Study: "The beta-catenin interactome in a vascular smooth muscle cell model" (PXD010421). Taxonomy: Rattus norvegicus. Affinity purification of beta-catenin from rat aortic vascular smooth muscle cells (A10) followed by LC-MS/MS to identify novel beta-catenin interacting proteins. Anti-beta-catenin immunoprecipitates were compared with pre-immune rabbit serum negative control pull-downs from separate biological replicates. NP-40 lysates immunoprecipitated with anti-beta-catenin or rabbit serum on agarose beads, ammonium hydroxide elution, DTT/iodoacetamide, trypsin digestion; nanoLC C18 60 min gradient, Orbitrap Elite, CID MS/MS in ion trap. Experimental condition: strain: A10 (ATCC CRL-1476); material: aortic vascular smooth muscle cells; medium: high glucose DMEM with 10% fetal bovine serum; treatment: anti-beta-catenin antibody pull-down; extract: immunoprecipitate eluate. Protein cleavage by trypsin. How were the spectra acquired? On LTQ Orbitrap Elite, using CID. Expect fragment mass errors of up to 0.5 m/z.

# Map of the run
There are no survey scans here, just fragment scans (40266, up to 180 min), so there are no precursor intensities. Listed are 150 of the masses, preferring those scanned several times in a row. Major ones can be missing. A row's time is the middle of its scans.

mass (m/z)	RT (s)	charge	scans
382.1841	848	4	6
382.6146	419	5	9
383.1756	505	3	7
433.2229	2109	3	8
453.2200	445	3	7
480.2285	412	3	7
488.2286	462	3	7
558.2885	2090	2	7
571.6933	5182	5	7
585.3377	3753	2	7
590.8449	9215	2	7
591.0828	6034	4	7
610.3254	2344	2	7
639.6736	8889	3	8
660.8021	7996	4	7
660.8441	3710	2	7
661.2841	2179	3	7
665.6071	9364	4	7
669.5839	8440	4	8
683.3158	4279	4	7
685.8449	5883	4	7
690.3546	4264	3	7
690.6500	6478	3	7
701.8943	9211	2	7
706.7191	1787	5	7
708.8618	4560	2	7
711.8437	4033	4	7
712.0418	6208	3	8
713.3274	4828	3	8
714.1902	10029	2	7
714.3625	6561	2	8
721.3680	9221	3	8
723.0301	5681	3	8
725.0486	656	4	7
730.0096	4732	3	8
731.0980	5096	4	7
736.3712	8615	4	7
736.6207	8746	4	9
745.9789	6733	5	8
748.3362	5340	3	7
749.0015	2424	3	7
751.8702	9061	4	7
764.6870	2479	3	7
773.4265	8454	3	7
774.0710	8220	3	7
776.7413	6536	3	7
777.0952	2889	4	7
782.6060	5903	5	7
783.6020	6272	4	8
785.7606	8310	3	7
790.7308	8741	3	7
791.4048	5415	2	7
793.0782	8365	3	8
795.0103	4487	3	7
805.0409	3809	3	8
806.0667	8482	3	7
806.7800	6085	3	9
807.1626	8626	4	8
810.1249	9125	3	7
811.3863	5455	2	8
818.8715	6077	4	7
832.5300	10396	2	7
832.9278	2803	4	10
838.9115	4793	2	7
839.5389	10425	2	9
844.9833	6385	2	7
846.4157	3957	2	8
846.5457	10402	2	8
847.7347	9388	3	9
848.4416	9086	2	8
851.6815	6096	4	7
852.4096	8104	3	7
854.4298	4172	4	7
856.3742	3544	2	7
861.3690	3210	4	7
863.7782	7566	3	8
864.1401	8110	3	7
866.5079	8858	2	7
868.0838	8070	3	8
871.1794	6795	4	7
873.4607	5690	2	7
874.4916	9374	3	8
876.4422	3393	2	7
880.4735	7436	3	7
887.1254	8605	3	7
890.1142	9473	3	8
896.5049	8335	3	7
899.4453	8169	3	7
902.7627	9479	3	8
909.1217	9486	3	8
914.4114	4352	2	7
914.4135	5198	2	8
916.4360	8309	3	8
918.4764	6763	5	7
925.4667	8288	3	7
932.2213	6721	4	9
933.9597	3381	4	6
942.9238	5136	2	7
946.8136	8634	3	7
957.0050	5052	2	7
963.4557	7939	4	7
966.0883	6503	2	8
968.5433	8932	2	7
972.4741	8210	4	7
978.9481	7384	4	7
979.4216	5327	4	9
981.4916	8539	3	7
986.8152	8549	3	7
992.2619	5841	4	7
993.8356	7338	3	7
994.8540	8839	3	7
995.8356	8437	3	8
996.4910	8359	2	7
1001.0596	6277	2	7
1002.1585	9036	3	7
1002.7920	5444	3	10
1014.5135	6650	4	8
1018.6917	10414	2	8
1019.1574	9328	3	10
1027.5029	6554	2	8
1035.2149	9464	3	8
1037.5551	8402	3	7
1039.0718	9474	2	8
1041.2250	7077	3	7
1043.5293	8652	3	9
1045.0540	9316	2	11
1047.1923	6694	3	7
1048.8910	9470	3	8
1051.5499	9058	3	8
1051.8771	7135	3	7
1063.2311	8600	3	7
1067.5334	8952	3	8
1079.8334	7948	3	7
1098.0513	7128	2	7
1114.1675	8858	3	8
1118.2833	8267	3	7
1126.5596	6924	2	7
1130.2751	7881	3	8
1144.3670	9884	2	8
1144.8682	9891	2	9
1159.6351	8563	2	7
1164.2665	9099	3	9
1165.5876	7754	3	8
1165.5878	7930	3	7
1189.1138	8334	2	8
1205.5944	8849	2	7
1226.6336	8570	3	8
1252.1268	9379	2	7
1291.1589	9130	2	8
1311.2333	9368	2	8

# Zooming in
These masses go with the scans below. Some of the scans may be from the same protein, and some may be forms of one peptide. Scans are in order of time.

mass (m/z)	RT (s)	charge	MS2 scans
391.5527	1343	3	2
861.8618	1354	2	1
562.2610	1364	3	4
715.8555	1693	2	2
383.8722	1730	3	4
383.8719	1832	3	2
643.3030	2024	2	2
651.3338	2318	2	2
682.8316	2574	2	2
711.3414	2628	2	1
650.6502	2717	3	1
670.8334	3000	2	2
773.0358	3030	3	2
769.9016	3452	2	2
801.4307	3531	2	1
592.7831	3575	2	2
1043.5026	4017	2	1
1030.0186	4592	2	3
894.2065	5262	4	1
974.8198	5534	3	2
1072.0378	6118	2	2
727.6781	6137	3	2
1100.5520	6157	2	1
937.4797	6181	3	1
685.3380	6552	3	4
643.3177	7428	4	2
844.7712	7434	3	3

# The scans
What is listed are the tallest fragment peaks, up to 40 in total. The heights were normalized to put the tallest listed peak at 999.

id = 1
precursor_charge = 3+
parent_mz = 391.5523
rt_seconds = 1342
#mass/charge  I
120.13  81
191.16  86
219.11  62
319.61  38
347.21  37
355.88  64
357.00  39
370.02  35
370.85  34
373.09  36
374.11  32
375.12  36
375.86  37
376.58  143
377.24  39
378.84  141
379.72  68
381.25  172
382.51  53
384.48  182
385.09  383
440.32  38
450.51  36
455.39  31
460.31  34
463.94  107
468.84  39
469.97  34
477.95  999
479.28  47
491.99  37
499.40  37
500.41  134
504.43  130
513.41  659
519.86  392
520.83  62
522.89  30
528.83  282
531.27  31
Marked peaks: y3 at 347.21, y4 at 460.31, y5 at 531.27, y9++ at 477.95, y10++ at 513.41, b2 at 219.11, y10-H2O++ at 504.43, a2 at 191.16, immonium F at 120.13
ID: FATH[Carbamidomethyl]GAALTVK
Estimated confidence: uncertain

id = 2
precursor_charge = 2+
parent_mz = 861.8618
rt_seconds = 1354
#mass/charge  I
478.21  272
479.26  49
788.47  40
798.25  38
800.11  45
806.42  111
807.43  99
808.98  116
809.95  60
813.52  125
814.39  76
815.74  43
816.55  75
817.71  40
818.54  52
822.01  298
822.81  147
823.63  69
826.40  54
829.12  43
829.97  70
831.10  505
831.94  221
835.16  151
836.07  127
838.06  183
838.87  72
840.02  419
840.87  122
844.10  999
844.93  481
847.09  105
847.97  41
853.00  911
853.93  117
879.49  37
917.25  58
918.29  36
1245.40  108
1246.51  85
Marked peaks: -
ID: no confident match

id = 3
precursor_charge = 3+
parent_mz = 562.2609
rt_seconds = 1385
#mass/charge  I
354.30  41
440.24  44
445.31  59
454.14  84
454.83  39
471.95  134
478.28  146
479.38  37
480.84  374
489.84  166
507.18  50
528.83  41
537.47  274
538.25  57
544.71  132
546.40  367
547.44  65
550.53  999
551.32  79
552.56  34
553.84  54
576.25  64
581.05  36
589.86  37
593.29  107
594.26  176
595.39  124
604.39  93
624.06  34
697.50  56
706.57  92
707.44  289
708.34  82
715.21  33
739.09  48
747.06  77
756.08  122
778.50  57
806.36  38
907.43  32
Marked peaks: y4 at 478.28, y5 at 593.29, y6 at 707.44, y6++ at 354.30, y7 at 778.50, y8++ at 440.24, y10++ at 546.40, y11++ at 589.86, b5 at 507.18, b6 at 594.26, b8 at 806.36, b9 at 907.43, b9++ at 454.14, b10++ at 489.84, b12++ at 604.39, b14++ at 706.57, b15++ at 756.08, b10-H2O++ at 480.84, y4 isotope at 479.38, y6 isotope at 708.34
ID: HTGPNSPDTANDGFVR
Estimated confidence: secure

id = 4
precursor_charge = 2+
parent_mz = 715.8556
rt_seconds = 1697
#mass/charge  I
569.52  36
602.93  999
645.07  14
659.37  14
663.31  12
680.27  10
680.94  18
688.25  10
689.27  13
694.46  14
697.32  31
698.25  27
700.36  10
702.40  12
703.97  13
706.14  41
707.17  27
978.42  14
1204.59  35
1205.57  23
Marked peaks: y12 at 1204.59, y12++ at 602.93, y12 isotope at 1205.57
ID: LLPEGDDESSAAVK
Estimated confidence: uncertain

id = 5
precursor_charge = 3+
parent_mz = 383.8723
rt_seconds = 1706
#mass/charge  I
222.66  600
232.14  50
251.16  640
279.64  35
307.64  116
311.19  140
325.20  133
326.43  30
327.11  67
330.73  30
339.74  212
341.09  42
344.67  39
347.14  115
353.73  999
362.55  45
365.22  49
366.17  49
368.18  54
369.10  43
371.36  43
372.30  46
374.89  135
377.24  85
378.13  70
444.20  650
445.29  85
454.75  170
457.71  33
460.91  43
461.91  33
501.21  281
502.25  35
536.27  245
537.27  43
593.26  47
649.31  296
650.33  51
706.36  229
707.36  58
Marked peaks: y2 at 232.14, y3 at 347.14, y4 at 444.20, y4++ at 222.66, y5 at 501.21, y5++ at 251.16, y6++ at 307.64, y7++ at 372.30, b4 at 536.27, b5 at 649.31, b5++ at 325.20, b6 at 706.36, b6++ at 353.73, y4 isotope at 445.29, y5 isotope at 502.25, b4 isotope at 537.27, b5 isotope at 650.33, b6 isotope at 707.36
ID: [Carbamidomethyl]-VHIEIGPDGR
Estimated confidence: uncertain
Other possibilities: VH[Carbamidomethyl]IEIGPDGR (outside chance); VHIE[Carbamidomethyl]IGPDGR (outside chance)
The doubt is over which residue is modified.

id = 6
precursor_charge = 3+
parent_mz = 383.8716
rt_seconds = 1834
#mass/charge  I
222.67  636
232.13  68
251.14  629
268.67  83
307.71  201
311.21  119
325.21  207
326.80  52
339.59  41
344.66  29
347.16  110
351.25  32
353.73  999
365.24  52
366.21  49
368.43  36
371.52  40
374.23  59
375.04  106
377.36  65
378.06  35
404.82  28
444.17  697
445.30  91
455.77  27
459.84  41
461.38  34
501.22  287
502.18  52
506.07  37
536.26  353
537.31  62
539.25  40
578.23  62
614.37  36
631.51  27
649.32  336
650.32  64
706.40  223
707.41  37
Marked peaks: y2 at 232.13, y3 at 347.16, y4 at 444.17, y4++ at 222.67, y5 at 501.22, y5++ at 251.14, y6 at 614.37, y6++ at 307.71, b4 at 536.26, b4++ at 268.67, b5 at 649.32, b5++ at 325.21, b6 at 706.40, b6++ at 353.73, b8++ at 459.84, y4 isotope at 445.30, y5 isotope at 502.18, b4 isotope at 537.31, b5 isotope at 650.32, b6 isotope at 707.41
ID: [Carbamidomethyl]-VHIEIGPDGR
Estimated confidence: uncertain
Other possibilities: VH[Carbamidomethyl]IEIGPDGR (outside chance)
The doubt is over which residue is modified.

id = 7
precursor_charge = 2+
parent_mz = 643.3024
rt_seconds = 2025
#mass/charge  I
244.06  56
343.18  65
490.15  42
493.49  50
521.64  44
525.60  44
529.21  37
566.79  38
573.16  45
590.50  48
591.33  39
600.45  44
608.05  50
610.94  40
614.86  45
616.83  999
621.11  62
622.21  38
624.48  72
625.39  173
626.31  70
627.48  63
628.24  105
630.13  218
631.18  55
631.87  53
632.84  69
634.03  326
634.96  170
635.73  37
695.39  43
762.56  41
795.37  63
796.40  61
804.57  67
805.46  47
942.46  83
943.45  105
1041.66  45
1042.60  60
Marked peaks: y7 at 795.37, y8 at 942.46, y9 at 1041.66, b2 at 244.06, b4 at 490.15, b5-H2O at 573.16, prec-H2O++ at 634.03
ID: DQVFTYNGANR via the M+1 peak
Estimated confidence: uncertain
Other possibilities: DQVFTYN[Deamidated]GANR (outside chance)
A deamidated peptide is hard to tell from a heavier isotope of the unmodified one.

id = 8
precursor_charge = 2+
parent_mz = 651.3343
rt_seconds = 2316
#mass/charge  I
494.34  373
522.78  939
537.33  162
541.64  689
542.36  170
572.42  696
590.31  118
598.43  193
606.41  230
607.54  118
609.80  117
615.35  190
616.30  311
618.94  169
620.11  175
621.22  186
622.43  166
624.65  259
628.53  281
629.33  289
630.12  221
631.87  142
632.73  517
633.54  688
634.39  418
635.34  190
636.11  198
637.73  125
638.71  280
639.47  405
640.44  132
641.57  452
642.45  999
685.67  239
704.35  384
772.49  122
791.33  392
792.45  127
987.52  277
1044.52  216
Marked peaks: y6 at 590.31, y8 at 704.35, y9 at 791.33, y11 at 987.52, y11++ at 494.34, y12 at 1044.52, y12++ at 522.78, y13++ at 572.42, b7 at 598.43, prec-H2O++ at 642.45, y9 isotope at 792.45
ID: SAVGPVSGGPGGFGR
Estimated confidence: secure

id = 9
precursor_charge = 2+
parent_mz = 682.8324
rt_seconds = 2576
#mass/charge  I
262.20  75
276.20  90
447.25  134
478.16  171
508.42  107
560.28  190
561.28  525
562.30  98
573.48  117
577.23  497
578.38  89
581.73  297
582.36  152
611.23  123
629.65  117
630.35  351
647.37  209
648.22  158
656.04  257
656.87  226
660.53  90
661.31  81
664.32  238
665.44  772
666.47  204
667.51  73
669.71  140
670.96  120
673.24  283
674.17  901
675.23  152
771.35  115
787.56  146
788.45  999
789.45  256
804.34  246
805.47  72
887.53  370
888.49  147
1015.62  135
Marked peaks: y2 at 262.20, y4 at 447.25, y5 at 561.28, y7 at 788.45, y8 at 887.53, y9 at 1015.62, y9++ at 508.42, y10++ at 581.73, b4 at 478.16, b5 at 577.23, b7 at 804.34, y7-NH3 at 771.35, y11-H2O++ at 630.35, b5-NH3 at 560.28, b6-H2O at 673.24, y5 isotope at 562.30, b5 isotope at 578.38, y7 isotope at 789.45, b7 isotope at 805.47, y8 isotope at 888.49
ID: SDFQVNLNNASR
Estimated confidence: secure

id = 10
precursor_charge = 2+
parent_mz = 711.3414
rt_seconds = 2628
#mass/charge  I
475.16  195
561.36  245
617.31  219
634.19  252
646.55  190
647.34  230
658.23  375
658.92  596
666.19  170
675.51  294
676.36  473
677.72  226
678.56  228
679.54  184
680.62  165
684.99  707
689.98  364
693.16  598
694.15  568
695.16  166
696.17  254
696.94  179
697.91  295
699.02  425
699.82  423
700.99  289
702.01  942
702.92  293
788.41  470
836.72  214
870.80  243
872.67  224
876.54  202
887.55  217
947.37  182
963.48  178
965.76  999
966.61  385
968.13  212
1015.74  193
Marked peaks: y5 at 561.36, y7 at 788.41, y8 at 887.55, y9 at 1015.74, b5 at 634.19, b5-NH3 at 617.31, prec-H2O++ at 702.01
ID: SD[Carbamidomethyl]FQVNLNNASR
Estimated confidence: outside chance
Other possibilities: [Carbamidomethyl]-SDFQVNLNNASR (outside chance)
The doubt is over which residue is modified.

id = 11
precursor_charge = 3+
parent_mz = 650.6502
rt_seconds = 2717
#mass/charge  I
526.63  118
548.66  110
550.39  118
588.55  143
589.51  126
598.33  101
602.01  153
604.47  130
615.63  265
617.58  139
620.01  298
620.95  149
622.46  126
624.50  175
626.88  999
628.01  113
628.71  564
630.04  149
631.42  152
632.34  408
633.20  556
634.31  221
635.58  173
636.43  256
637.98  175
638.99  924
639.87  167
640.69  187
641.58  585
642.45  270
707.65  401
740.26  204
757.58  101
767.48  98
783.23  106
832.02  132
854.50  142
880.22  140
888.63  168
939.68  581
Marked peaks: y4 at 550.39, b7 at 767.48, b8 at 854.50, b12++ at 636.43, b15++ at 832.02, b16++ at 888.63
ID: HPVTGQFSSENSEYVLR
Estimated confidence: secure

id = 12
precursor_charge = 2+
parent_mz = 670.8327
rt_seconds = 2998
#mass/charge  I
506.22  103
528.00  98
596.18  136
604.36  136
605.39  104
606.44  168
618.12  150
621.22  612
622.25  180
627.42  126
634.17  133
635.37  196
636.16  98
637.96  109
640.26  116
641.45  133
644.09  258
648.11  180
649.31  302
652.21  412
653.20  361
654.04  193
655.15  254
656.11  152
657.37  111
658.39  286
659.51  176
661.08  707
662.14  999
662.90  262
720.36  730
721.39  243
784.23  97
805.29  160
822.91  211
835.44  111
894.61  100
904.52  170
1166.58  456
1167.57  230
Marked peaks: y5 at 649.31, y6 at 720.36, y7 at 835.44, b4 at 506.22, b5 at 621.22, b7 at 805.29, b8 at 904.52, b10 at 1166.58, prec-H2O++ at 662.14, b5 isotope at 622.25, y6 isotope at 721.39, b10 isotope at 1167.57
ID: RGYEDAIVFDR
Estimated confidence: secure

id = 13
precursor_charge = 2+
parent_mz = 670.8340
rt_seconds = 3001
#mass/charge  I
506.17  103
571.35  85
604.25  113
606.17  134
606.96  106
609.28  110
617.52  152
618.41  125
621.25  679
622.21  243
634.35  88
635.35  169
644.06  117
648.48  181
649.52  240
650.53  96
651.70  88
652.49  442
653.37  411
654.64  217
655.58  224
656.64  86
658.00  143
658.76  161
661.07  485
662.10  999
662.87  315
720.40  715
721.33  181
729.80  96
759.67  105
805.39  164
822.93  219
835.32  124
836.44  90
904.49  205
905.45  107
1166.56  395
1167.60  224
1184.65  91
The same precursor as scan 12 and at about the same time. The peaks in common include scan 12's b4, b5, b7, b8, b10, y6 and y7.
Marked peaks: y6 at 720.40, y7 at 835.32, y10 at 1184.65, b4 at 506.17, b5 at 621.25, b7 at 805.39, b8 at 904.49, b10 at 1166.56, b5-NH3 at 604.25, prec-H2O++ at 662.10, b5 isotope at 622.21, y6 isotope at 721.33, b8 isotope at 905.45, b10 isotope at 1167.60
ID: RGYEDAIVFDR
Estimated confidence: secure

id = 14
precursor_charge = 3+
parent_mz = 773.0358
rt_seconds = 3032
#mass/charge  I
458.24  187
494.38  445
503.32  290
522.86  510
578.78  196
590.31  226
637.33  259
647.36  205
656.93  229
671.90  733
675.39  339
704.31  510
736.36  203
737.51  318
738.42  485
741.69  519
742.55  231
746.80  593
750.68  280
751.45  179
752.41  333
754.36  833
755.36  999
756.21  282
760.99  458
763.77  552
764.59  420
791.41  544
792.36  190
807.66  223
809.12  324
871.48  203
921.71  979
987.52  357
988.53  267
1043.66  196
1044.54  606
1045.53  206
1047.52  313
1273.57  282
Against scan 8, the neutral mass is about 1015.43 Da heavier. The peaks in common include that scan's y6, y8, y9, y11, y11++, y12 and y12++.
Marked peaks: y6 at 590.31, y7 at 647.36, y8 at 704.31, y9 at 791.41, y11 at 987.52, y11++ at 494.38, y12 at 1044.54, y12++ at 522.86, y18++ at 809.12, y20++ at 921.71, b13 at 1273.57, b13++ at 637.33, b16++ at 763.77, b17++ at 807.66, b23++ at 1043.66, b5-H2O at 458.24, b8-H2O at 754.36, b12-H2O++ at 578.78, b14-H2O++ at 656.93, y9 isotope at 792.36, y11 isotope at 988.53, y12 isotope at 1045.53
ID: TGSETPQAPM[Oxidation]SAVGPVSGGPGGFGR
Estimated confidence: probable

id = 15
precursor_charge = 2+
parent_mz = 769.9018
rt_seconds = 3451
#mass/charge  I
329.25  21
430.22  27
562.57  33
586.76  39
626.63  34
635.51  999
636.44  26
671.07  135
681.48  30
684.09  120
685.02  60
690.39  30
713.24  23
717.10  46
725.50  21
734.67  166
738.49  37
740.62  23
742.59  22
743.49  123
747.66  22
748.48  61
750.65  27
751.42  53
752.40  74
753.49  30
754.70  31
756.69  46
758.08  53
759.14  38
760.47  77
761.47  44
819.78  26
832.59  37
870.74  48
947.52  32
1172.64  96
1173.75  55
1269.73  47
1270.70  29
Marked peaks: y3 at 329.25, y4 at 430.22, y6 at 690.39, y8 at 832.59, y9 at 947.52, y12 at 1172.64, y13 at 1269.73, y13++ at 635.51, y14++ at 671.07, y7-H2O at 743.49, b9-H2O at 760.47, y12 isotope at 1173.75, y13 isotope at 1270.70
ID: TPAPPGADAAFLTPGR
Estimated confidence: secure

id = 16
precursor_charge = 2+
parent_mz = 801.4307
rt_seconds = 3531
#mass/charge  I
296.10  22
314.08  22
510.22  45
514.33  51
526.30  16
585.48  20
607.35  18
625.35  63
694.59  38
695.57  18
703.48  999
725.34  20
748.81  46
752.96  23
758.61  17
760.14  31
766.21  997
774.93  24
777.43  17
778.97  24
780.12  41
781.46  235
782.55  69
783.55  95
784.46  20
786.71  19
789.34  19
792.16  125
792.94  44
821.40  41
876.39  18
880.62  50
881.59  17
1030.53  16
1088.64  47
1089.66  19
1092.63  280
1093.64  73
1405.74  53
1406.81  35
Marked peaks: y4 at 514.33, y5 at 585.48, y7 at 781.46, y8 at 880.62, y10 at 1092.63, y13 at 1405.74, y13++ at 703.48, y14++ at 752.96, b5 at 510.22, b6 at 607.35, b8 at 821.40, b11 at 1088.64, prec-H2O++ at 792.16, y7 isotope at 782.55, y8 isotope at 881.59, b11 isotope at 1089.66, y10 isotope at 1093.64, y13 isotope at 1406.81
ID: PVPSEPDVPVAPLER
Estimated confidence: secure

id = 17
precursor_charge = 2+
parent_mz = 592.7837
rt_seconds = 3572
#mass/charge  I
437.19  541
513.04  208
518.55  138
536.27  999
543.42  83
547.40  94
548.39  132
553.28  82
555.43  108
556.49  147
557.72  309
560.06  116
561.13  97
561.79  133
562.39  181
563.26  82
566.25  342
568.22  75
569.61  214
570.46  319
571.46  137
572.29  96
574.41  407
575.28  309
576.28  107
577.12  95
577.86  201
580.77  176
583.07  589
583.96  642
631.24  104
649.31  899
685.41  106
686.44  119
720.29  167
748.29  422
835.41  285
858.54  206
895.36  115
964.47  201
Compared with scan 12, this peptide measures about 156.10 Da lighter. Shared peaks include that scan's y5, y6 and y7. Moved by the same mass: that scan's b8 to 748.29 (b7 here).
Marked peaks: y3 at 437.19, y4 at 536.27, y5 at 649.31, y6 at 720.29, y7 at 835.41, y8 at 964.47, b7 at 748.29, b8 at 895.36, b6-H2O at 631.24, prec-H2O++ at 583.96
ID: GYEDAIVFDR
Estimated confidence: secure

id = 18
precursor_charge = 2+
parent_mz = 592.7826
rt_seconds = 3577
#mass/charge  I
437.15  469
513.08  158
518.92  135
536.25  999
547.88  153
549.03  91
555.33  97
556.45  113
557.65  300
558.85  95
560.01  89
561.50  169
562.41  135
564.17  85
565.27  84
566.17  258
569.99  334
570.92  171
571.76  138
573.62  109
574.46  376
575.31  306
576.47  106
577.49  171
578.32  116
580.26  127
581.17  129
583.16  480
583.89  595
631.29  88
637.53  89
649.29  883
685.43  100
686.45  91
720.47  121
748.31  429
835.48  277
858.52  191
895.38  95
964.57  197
The same precursor as scan 17 and at about the same time. Shared peaks include scan 17's b7, b8, y3, y6, y7 and y8.
Marked peaks: y3 at 437.15, y6 at 720.47, y7 at 835.48, y8 at 964.57, b7 at 748.31, b8 at 895.38, b6-H2O at 631.29, y4 or b5 at 536.25, y5 or b6 at 649.29, prec-H2O++ at 583.89
ID: GYEDAIVFDR
Estimated confidence: secure

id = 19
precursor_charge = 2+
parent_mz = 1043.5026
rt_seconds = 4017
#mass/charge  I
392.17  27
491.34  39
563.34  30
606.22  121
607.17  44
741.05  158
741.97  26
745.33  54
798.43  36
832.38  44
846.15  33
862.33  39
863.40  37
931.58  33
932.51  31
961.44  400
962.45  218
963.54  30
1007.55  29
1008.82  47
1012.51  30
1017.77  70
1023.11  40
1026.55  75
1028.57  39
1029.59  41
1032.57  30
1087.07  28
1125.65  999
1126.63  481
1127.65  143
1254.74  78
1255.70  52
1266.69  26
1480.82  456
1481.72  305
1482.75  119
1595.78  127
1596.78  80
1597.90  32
Marked peaks: y6 at 745.33, y8 at 931.58, y9 at 1028.57, y10 at 1125.65, y10++ at 563.34, y11 at 1254.74, y13 at 1480.82, y13++ at 741.05, y14 at 1595.78, y14++ at 798.43, b3 at 392.17, b4 at 491.34, b5 at 606.22, b7 at 832.38, b8 at 961.44, b5 isotope at 607.17, b8 isotope at 962.45, y10 isotope at 1126.63, y11 isotope at 1255.70, y13 isotope at 1481.72, y14 isotope at 1596.78
ID: YVEVDPEEPPSVEELQAR
Estimated confidence: secure

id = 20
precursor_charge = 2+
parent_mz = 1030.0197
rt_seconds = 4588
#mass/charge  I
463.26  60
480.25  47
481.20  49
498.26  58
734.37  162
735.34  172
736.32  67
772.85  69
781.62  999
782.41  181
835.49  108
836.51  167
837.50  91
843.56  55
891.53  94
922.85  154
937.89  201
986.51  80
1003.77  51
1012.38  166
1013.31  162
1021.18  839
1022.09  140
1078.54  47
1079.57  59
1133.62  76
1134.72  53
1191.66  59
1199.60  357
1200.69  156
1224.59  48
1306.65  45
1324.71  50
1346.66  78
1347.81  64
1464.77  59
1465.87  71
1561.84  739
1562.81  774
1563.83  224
Marked peaks: y7 at 891.53, y9 at 1133.62, y12 at 1464.77, y13 at 1561.84, y13++ at 781.62, y16++ at 937.89, b5 at 498.26, y14-H2O++ at 836.51, b5-H2O at 480.25, b5-NH3 at 481.20, prec-H2O++ at 1021.18, y9 isotope at 1134.72, y13 isotope at 1562.81
ID: QGPSQPPSFLENYQTLPR
Estimated confidence: probable

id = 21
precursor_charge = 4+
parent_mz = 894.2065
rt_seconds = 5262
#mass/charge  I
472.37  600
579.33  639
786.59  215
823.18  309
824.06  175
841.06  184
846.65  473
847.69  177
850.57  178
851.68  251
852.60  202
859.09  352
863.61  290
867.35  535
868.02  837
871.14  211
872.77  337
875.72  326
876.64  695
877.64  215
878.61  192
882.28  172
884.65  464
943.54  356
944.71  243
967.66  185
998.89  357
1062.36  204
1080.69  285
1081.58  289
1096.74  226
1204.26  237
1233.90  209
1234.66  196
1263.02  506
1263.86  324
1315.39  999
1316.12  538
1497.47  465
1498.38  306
Marked peaks: y5 at 579.33, y8 at 846.65, y9 at 943.54, y9++ at 472.37, b20++ at 1080.69, b24++ at 1315.39, b28++ at 1497.47, y8 isotope at 847.69, y9 isotope at 944.71
ID: ATPQAEDEAPPRPPLPELYSPEDQPPAVPPLPR via the M+2 peak
Estimated confidence: outside chance
Other possibilities: ATPQAEDEAPPRPPLPELYSPEDQ[Deamidated]PPAVPPLPR via the M+1 peak (outside chance)
A deamidated peptide is hard to tell from a heavier isotope of the unmodified one.

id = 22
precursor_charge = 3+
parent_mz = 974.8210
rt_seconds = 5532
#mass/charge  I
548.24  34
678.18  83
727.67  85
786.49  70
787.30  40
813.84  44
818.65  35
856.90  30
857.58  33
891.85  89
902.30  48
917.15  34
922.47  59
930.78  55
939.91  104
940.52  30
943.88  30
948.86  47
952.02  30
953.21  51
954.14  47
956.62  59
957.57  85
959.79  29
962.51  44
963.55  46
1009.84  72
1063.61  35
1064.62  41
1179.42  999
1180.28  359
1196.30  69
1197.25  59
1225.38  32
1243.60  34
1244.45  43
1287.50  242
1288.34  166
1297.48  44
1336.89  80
Marked peaks: y14++ at 727.67, y17++ at 856.90, y18++ at 930.78, y23++ at 1179.42, y24++ at 1243.60, y25++ at 1287.50, y26++ at 1336.89, y26+++ at 891.85, b10 at 1063.61, b12 at 1297.48, y27-H2O+++ at 939.91, b5-H2O at 548.24, y13++ or b13++ at 678.18
ID: SYVSEPELASFSGDVPRPSLGLVGSESR
Estimated confidence: probable

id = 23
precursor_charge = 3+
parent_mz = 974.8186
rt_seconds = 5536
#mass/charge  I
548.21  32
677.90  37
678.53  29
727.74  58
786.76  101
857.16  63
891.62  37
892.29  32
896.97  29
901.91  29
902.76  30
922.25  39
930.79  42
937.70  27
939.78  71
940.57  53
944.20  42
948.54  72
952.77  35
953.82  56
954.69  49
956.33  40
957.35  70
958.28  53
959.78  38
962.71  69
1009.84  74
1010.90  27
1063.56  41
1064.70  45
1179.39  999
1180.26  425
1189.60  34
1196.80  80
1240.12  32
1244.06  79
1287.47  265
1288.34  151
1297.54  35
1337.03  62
The same precursor as scan 22 and at about the same time. The peaks in common include scan 22's b10, b12, y17++, y23++ and y25++.
Marked peaks: y17++ at 857.16, y23++ at 1179.39, y23+++ at 786.76, y25++ at 1287.47, b10 at 1063.56, b12 at 1297.54, b5-H2O at 548.21
ID: SYVSEPELASFSGDVPRPSLGLVGSESR
Estimated confidence: probable

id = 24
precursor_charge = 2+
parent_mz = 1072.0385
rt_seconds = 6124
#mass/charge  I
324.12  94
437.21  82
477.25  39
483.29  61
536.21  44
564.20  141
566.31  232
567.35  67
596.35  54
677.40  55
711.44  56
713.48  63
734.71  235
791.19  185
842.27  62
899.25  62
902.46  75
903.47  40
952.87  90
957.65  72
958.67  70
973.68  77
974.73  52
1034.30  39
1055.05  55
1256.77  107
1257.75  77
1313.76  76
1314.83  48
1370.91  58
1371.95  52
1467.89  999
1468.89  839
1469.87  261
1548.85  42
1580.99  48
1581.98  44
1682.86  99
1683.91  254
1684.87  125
Marked peaks: y5 at 483.29, y6 at 596.35, y7 at 711.44, y9 at 957.65, y12 at 1256.77, y16 at 1682.86, y16++ at 842.27, y12 isotope at 1257.75
ID: SPYLPAEEDALFVDLPGGPR
Estimated confidence: probable

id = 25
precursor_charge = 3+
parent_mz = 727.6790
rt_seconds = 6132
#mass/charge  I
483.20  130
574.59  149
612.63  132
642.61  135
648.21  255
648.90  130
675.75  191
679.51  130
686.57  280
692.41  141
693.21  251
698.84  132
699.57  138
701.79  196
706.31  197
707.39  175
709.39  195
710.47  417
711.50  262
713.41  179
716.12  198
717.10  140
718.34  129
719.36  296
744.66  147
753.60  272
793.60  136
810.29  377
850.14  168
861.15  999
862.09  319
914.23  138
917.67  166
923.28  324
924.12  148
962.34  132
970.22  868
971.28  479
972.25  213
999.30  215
Marked peaks: y5 at 483.20, y8 at 810.29, y16++ at 861.15, y17++ at 917.67, y18++ at 999.30, b12++ at 686.57, b14++ at 793.60, b15++ at 850.14
ID: SPYLPAEEDALFVDLPGGPR with a calcium ion in place of two protons (+37.947 Da); the site is not settled
Estimated confidence: uncertain

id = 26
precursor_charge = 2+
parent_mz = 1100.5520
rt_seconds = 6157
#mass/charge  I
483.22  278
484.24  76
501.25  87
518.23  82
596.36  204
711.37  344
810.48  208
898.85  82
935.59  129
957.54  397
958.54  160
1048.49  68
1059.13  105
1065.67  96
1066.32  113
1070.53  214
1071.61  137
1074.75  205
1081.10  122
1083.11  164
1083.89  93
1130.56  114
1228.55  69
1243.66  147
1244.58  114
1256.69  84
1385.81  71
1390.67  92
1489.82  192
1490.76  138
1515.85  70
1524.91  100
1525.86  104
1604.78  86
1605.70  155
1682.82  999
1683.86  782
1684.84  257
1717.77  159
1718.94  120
Relative to scan 24, the neutral mass is about 57.03 Da heavier. Recurring here: that scan's y5, y6, y7, y9, y12 and y16.
Marked peaks: y5 at 483.22, y6 at 596.36, y7 at 711.37, y8 at 810.48, y9 at 957.54, y10 at 1070.53, y12 at 1256.69, y13 at 1385.81, y16 at 1682.82, y17++ at 898.85, b4 at 518.23, b10 at 1130.56, b11 at 1243.66, b12 at 1390.67, b13 at 1489.82, b14 at 1604.78, b15 at 1717.77, y5 isotope at 484.24, y9 isotope at 958.54, y10 isotope at 1071.61, b11 isotope at 1244.58, b13 isotope at 1490.76, y16 isotope at 1683.86, b15 isotope at 1718.94
ID: [Carbamidomethyl]-SPYLPAEEDALFVDLPGGPR
Estimated confidence: favoured

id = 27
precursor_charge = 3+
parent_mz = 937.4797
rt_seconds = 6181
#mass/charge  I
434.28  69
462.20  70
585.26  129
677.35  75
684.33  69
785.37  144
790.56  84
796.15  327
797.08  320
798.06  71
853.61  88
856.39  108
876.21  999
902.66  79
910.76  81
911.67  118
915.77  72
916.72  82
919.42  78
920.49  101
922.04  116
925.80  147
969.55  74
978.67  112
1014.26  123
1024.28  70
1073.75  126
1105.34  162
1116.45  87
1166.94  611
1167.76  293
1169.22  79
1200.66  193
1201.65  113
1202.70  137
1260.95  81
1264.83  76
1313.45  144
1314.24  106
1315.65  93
Marked peaks: y4 at 434.28, y6 at 677.35, y7 at 790.56, y11 at 1200.66, y12 at 1315.65, y14++ at 796.15, y15++ at 853.61, y18++ at 1024.28, y19++ at 1073.75, y21++ at 1166.94, y23++ at 1264.83, y24++ at 1313.45, y24+++ at 876.21, b13++ at 684.33, b5-NH3 at 462.20, b12-H2O at 1202.70, y11 isotope at 1201.65
ID: QGPPVGEVEVLDFKDPAELLDQTGTR
Estimated confidence: probable

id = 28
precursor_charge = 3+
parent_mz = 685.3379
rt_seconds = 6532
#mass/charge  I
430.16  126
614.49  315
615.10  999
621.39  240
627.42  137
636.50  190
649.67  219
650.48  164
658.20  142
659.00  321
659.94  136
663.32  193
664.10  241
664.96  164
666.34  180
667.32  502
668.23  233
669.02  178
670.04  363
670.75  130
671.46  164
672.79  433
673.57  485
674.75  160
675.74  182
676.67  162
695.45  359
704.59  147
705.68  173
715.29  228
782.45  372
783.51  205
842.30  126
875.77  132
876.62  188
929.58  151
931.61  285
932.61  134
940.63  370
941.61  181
Marked peaks: y6 at 695.45, y7 at 782.45, y8 at 929.58, b14++ at 842.30, b16++ at 940.63, b11-H2O++ at 671.46, b16-H2O++ at 931.61, y7 isotope at 783.51
ID: [Carbamidomethyl]-ATENDIYNFFSPLNPVR
Estimated confidence: outside chance
Other possibilities: ATEND[Carbamidomethyl]IYNFFSPLNPVR (outside chance); ATE[Carbamidomethyl]NDIYNFFSPLNPVR (outside chance)
The doubt is over which residue is modified.

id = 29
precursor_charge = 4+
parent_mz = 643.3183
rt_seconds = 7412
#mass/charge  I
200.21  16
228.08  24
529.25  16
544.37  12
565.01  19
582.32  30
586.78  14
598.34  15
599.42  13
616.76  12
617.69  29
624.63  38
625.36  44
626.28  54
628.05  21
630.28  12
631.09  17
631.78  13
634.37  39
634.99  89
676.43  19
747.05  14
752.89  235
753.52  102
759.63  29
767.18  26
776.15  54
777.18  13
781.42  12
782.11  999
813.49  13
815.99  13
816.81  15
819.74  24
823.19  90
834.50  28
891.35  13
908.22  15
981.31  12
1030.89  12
Marked peaks: y13++ at 759.63, b2 at 228.08, b14++ at 767.18, a6 at 582.32
ID: NLSPVVSNELLEQAFSQFGPVEK plus a potassium ion in place of a proton (+37.956 Da), site not determined
Estimated confidence: uncertain

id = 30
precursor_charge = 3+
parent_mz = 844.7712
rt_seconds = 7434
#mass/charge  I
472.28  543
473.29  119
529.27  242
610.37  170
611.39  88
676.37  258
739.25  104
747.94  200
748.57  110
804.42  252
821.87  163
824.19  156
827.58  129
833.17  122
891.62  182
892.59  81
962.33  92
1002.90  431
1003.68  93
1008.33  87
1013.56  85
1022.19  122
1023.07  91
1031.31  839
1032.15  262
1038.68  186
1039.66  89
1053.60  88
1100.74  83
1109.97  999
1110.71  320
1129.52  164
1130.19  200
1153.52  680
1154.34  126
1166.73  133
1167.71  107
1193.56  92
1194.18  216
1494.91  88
Marked peaks: y4 at 472.28, y5 at 529.27, y6 at 676.37, y7 at 804.42, y9 at 1038.68, y17++ at 962.33, y20++ at 1109.97, y21++ at 1153.52, b6 at 610.37, b10 at 1053.60, b11 at 1166.73, b14 at 1494.91, b14++ at 747.94, b15++ at 821.87, b18++ at 1002.90, b19++ at 1031.31, b21++ at 1129.52, b22++ at 1193.56, y20-H2O++ at 1100.74, b19-H2O++ at 1022.19, y4 isotope at 473.29, b6 isotope at 611.39, y9 isotope at 1039.66, b11 isotope at 1167.71
ID: NLSPVVSNELLEQAFSQFGPVEK
Estimated confidence: secure

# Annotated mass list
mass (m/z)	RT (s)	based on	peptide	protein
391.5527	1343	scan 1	FATH[Carbamidomethyl]GAALTVK (only a guess)	Pspc1, if the peptide is right
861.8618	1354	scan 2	unknown	-
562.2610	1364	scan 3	HTGPNSPDTANDGFVR	Hnrnph1 (or a close relative)
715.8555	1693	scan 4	LLPEGDDESSAAVK (uncertain)	Nid2, if the peptide is right
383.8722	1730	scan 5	[Carbamidomethyl]-VHIEIGPDGR (uncertain)	a variant or close relative of Hnrnph1, if the peptide is right
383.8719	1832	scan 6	[Carbamidomethyl]-VHIEIGPDGR (uncertain)	a variant or close relative of Hnrnph1, if the peptide is right
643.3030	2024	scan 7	DQVFTYNGANR via the M+1 peak (only a guess)	Nid2, if the peptide is right
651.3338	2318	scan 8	SAVGPVSGGPGGFGR	Pspc1
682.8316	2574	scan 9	SDFQVNLNNASR	Ctnnd1
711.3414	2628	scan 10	SD[Carbamidomethyl]FQVNLNNASR (only a guess)	Ctnnd1, if the peptide is right
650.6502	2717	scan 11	HPVTGQFSSENSEYVLR	Plekha7
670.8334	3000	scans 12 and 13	RGYEDAIVFDR	Plekha7
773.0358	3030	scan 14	TGSETPQAPM[Oxidation]SAVGPVSGGPGGFGR	Pspc1
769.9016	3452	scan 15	TPAPPGADAAFLTPGR	Nid2
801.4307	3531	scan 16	PVPSEPDVPVAPLER	Nid2
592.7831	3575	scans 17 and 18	GYEDAIVFDR	Plekha7
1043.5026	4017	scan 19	YVEVDPEEPPSVEELQAR	Plekha7
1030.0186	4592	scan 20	QGPSQPPSFLENYQTLPR	Plekha7
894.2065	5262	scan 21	ATPQAEDEAPPRPPLPELYSPEDQPPAVPPLPR via the M+2 peak (only a guess)	Plekha7, if the peptide is right
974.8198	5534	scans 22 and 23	SYVSEPELASFSGDVPRPSLGLVGSESR	Plekha7
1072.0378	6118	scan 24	SPYLPAEEDALFVDLPGGPR	Plekha7
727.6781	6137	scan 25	SPYLPAEEDALFVDLPGGPR + a calcium ion in place of two protons (+37.947 Da) (site open) (only a guess)	Plekha7, if the peptide is right
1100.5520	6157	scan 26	[Carbamidomethyl]-SPYLPAEEDALFVDLPGGPR (uncertain)	Plekha7, if the peptide is right
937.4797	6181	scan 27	QGPPVGEVEVLDFKDPAELLDQTGTR	Nid2
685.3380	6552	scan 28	[Carbamidomethyl]-ATENDIYNFFSPLNPVR (only a guess)	Hnrnph1 (or a close relative), if the peptide is right
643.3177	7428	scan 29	NLSPVVSNELLEQAFSQFGPVEK + a potassium ion in place of a proton (+37.956 Da) (site open) (only a guess)	Pspc1, if the peptide is right
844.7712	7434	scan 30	NLSPVVSNELLEQAFSQFGPVEK	Pspc1

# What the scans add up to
- Scans 8, 14 and 30: 3 peptides of Paraspeckle component 1 (Pspc1, Q4KLH4). These scans cover residues 161-183 and 482-506 of its 522 residues. Scans 1 and 29 may belong here too.
- Scans 11, 12, 13, 17, 18, 19, 20, 22, 23 and 24: 7 peptides of Pleckstrin homology domain containing A7 (Plekha7, A0A0G2K6Z8). These scans cover residues 83-99, 324-334, 360-379, 453-470, 978-1005 and 1179-1196 of its 1296 residues. Scans 21, 25 and 26 may belong here too.
- Scans 15, 16 and 27: 3 peptides of Nidogen-2 (Nid2, B5DFC9). These scans cover residues 388-429 and 445-459 of its 1396 residues. Scans 4 and 7 may belong here too.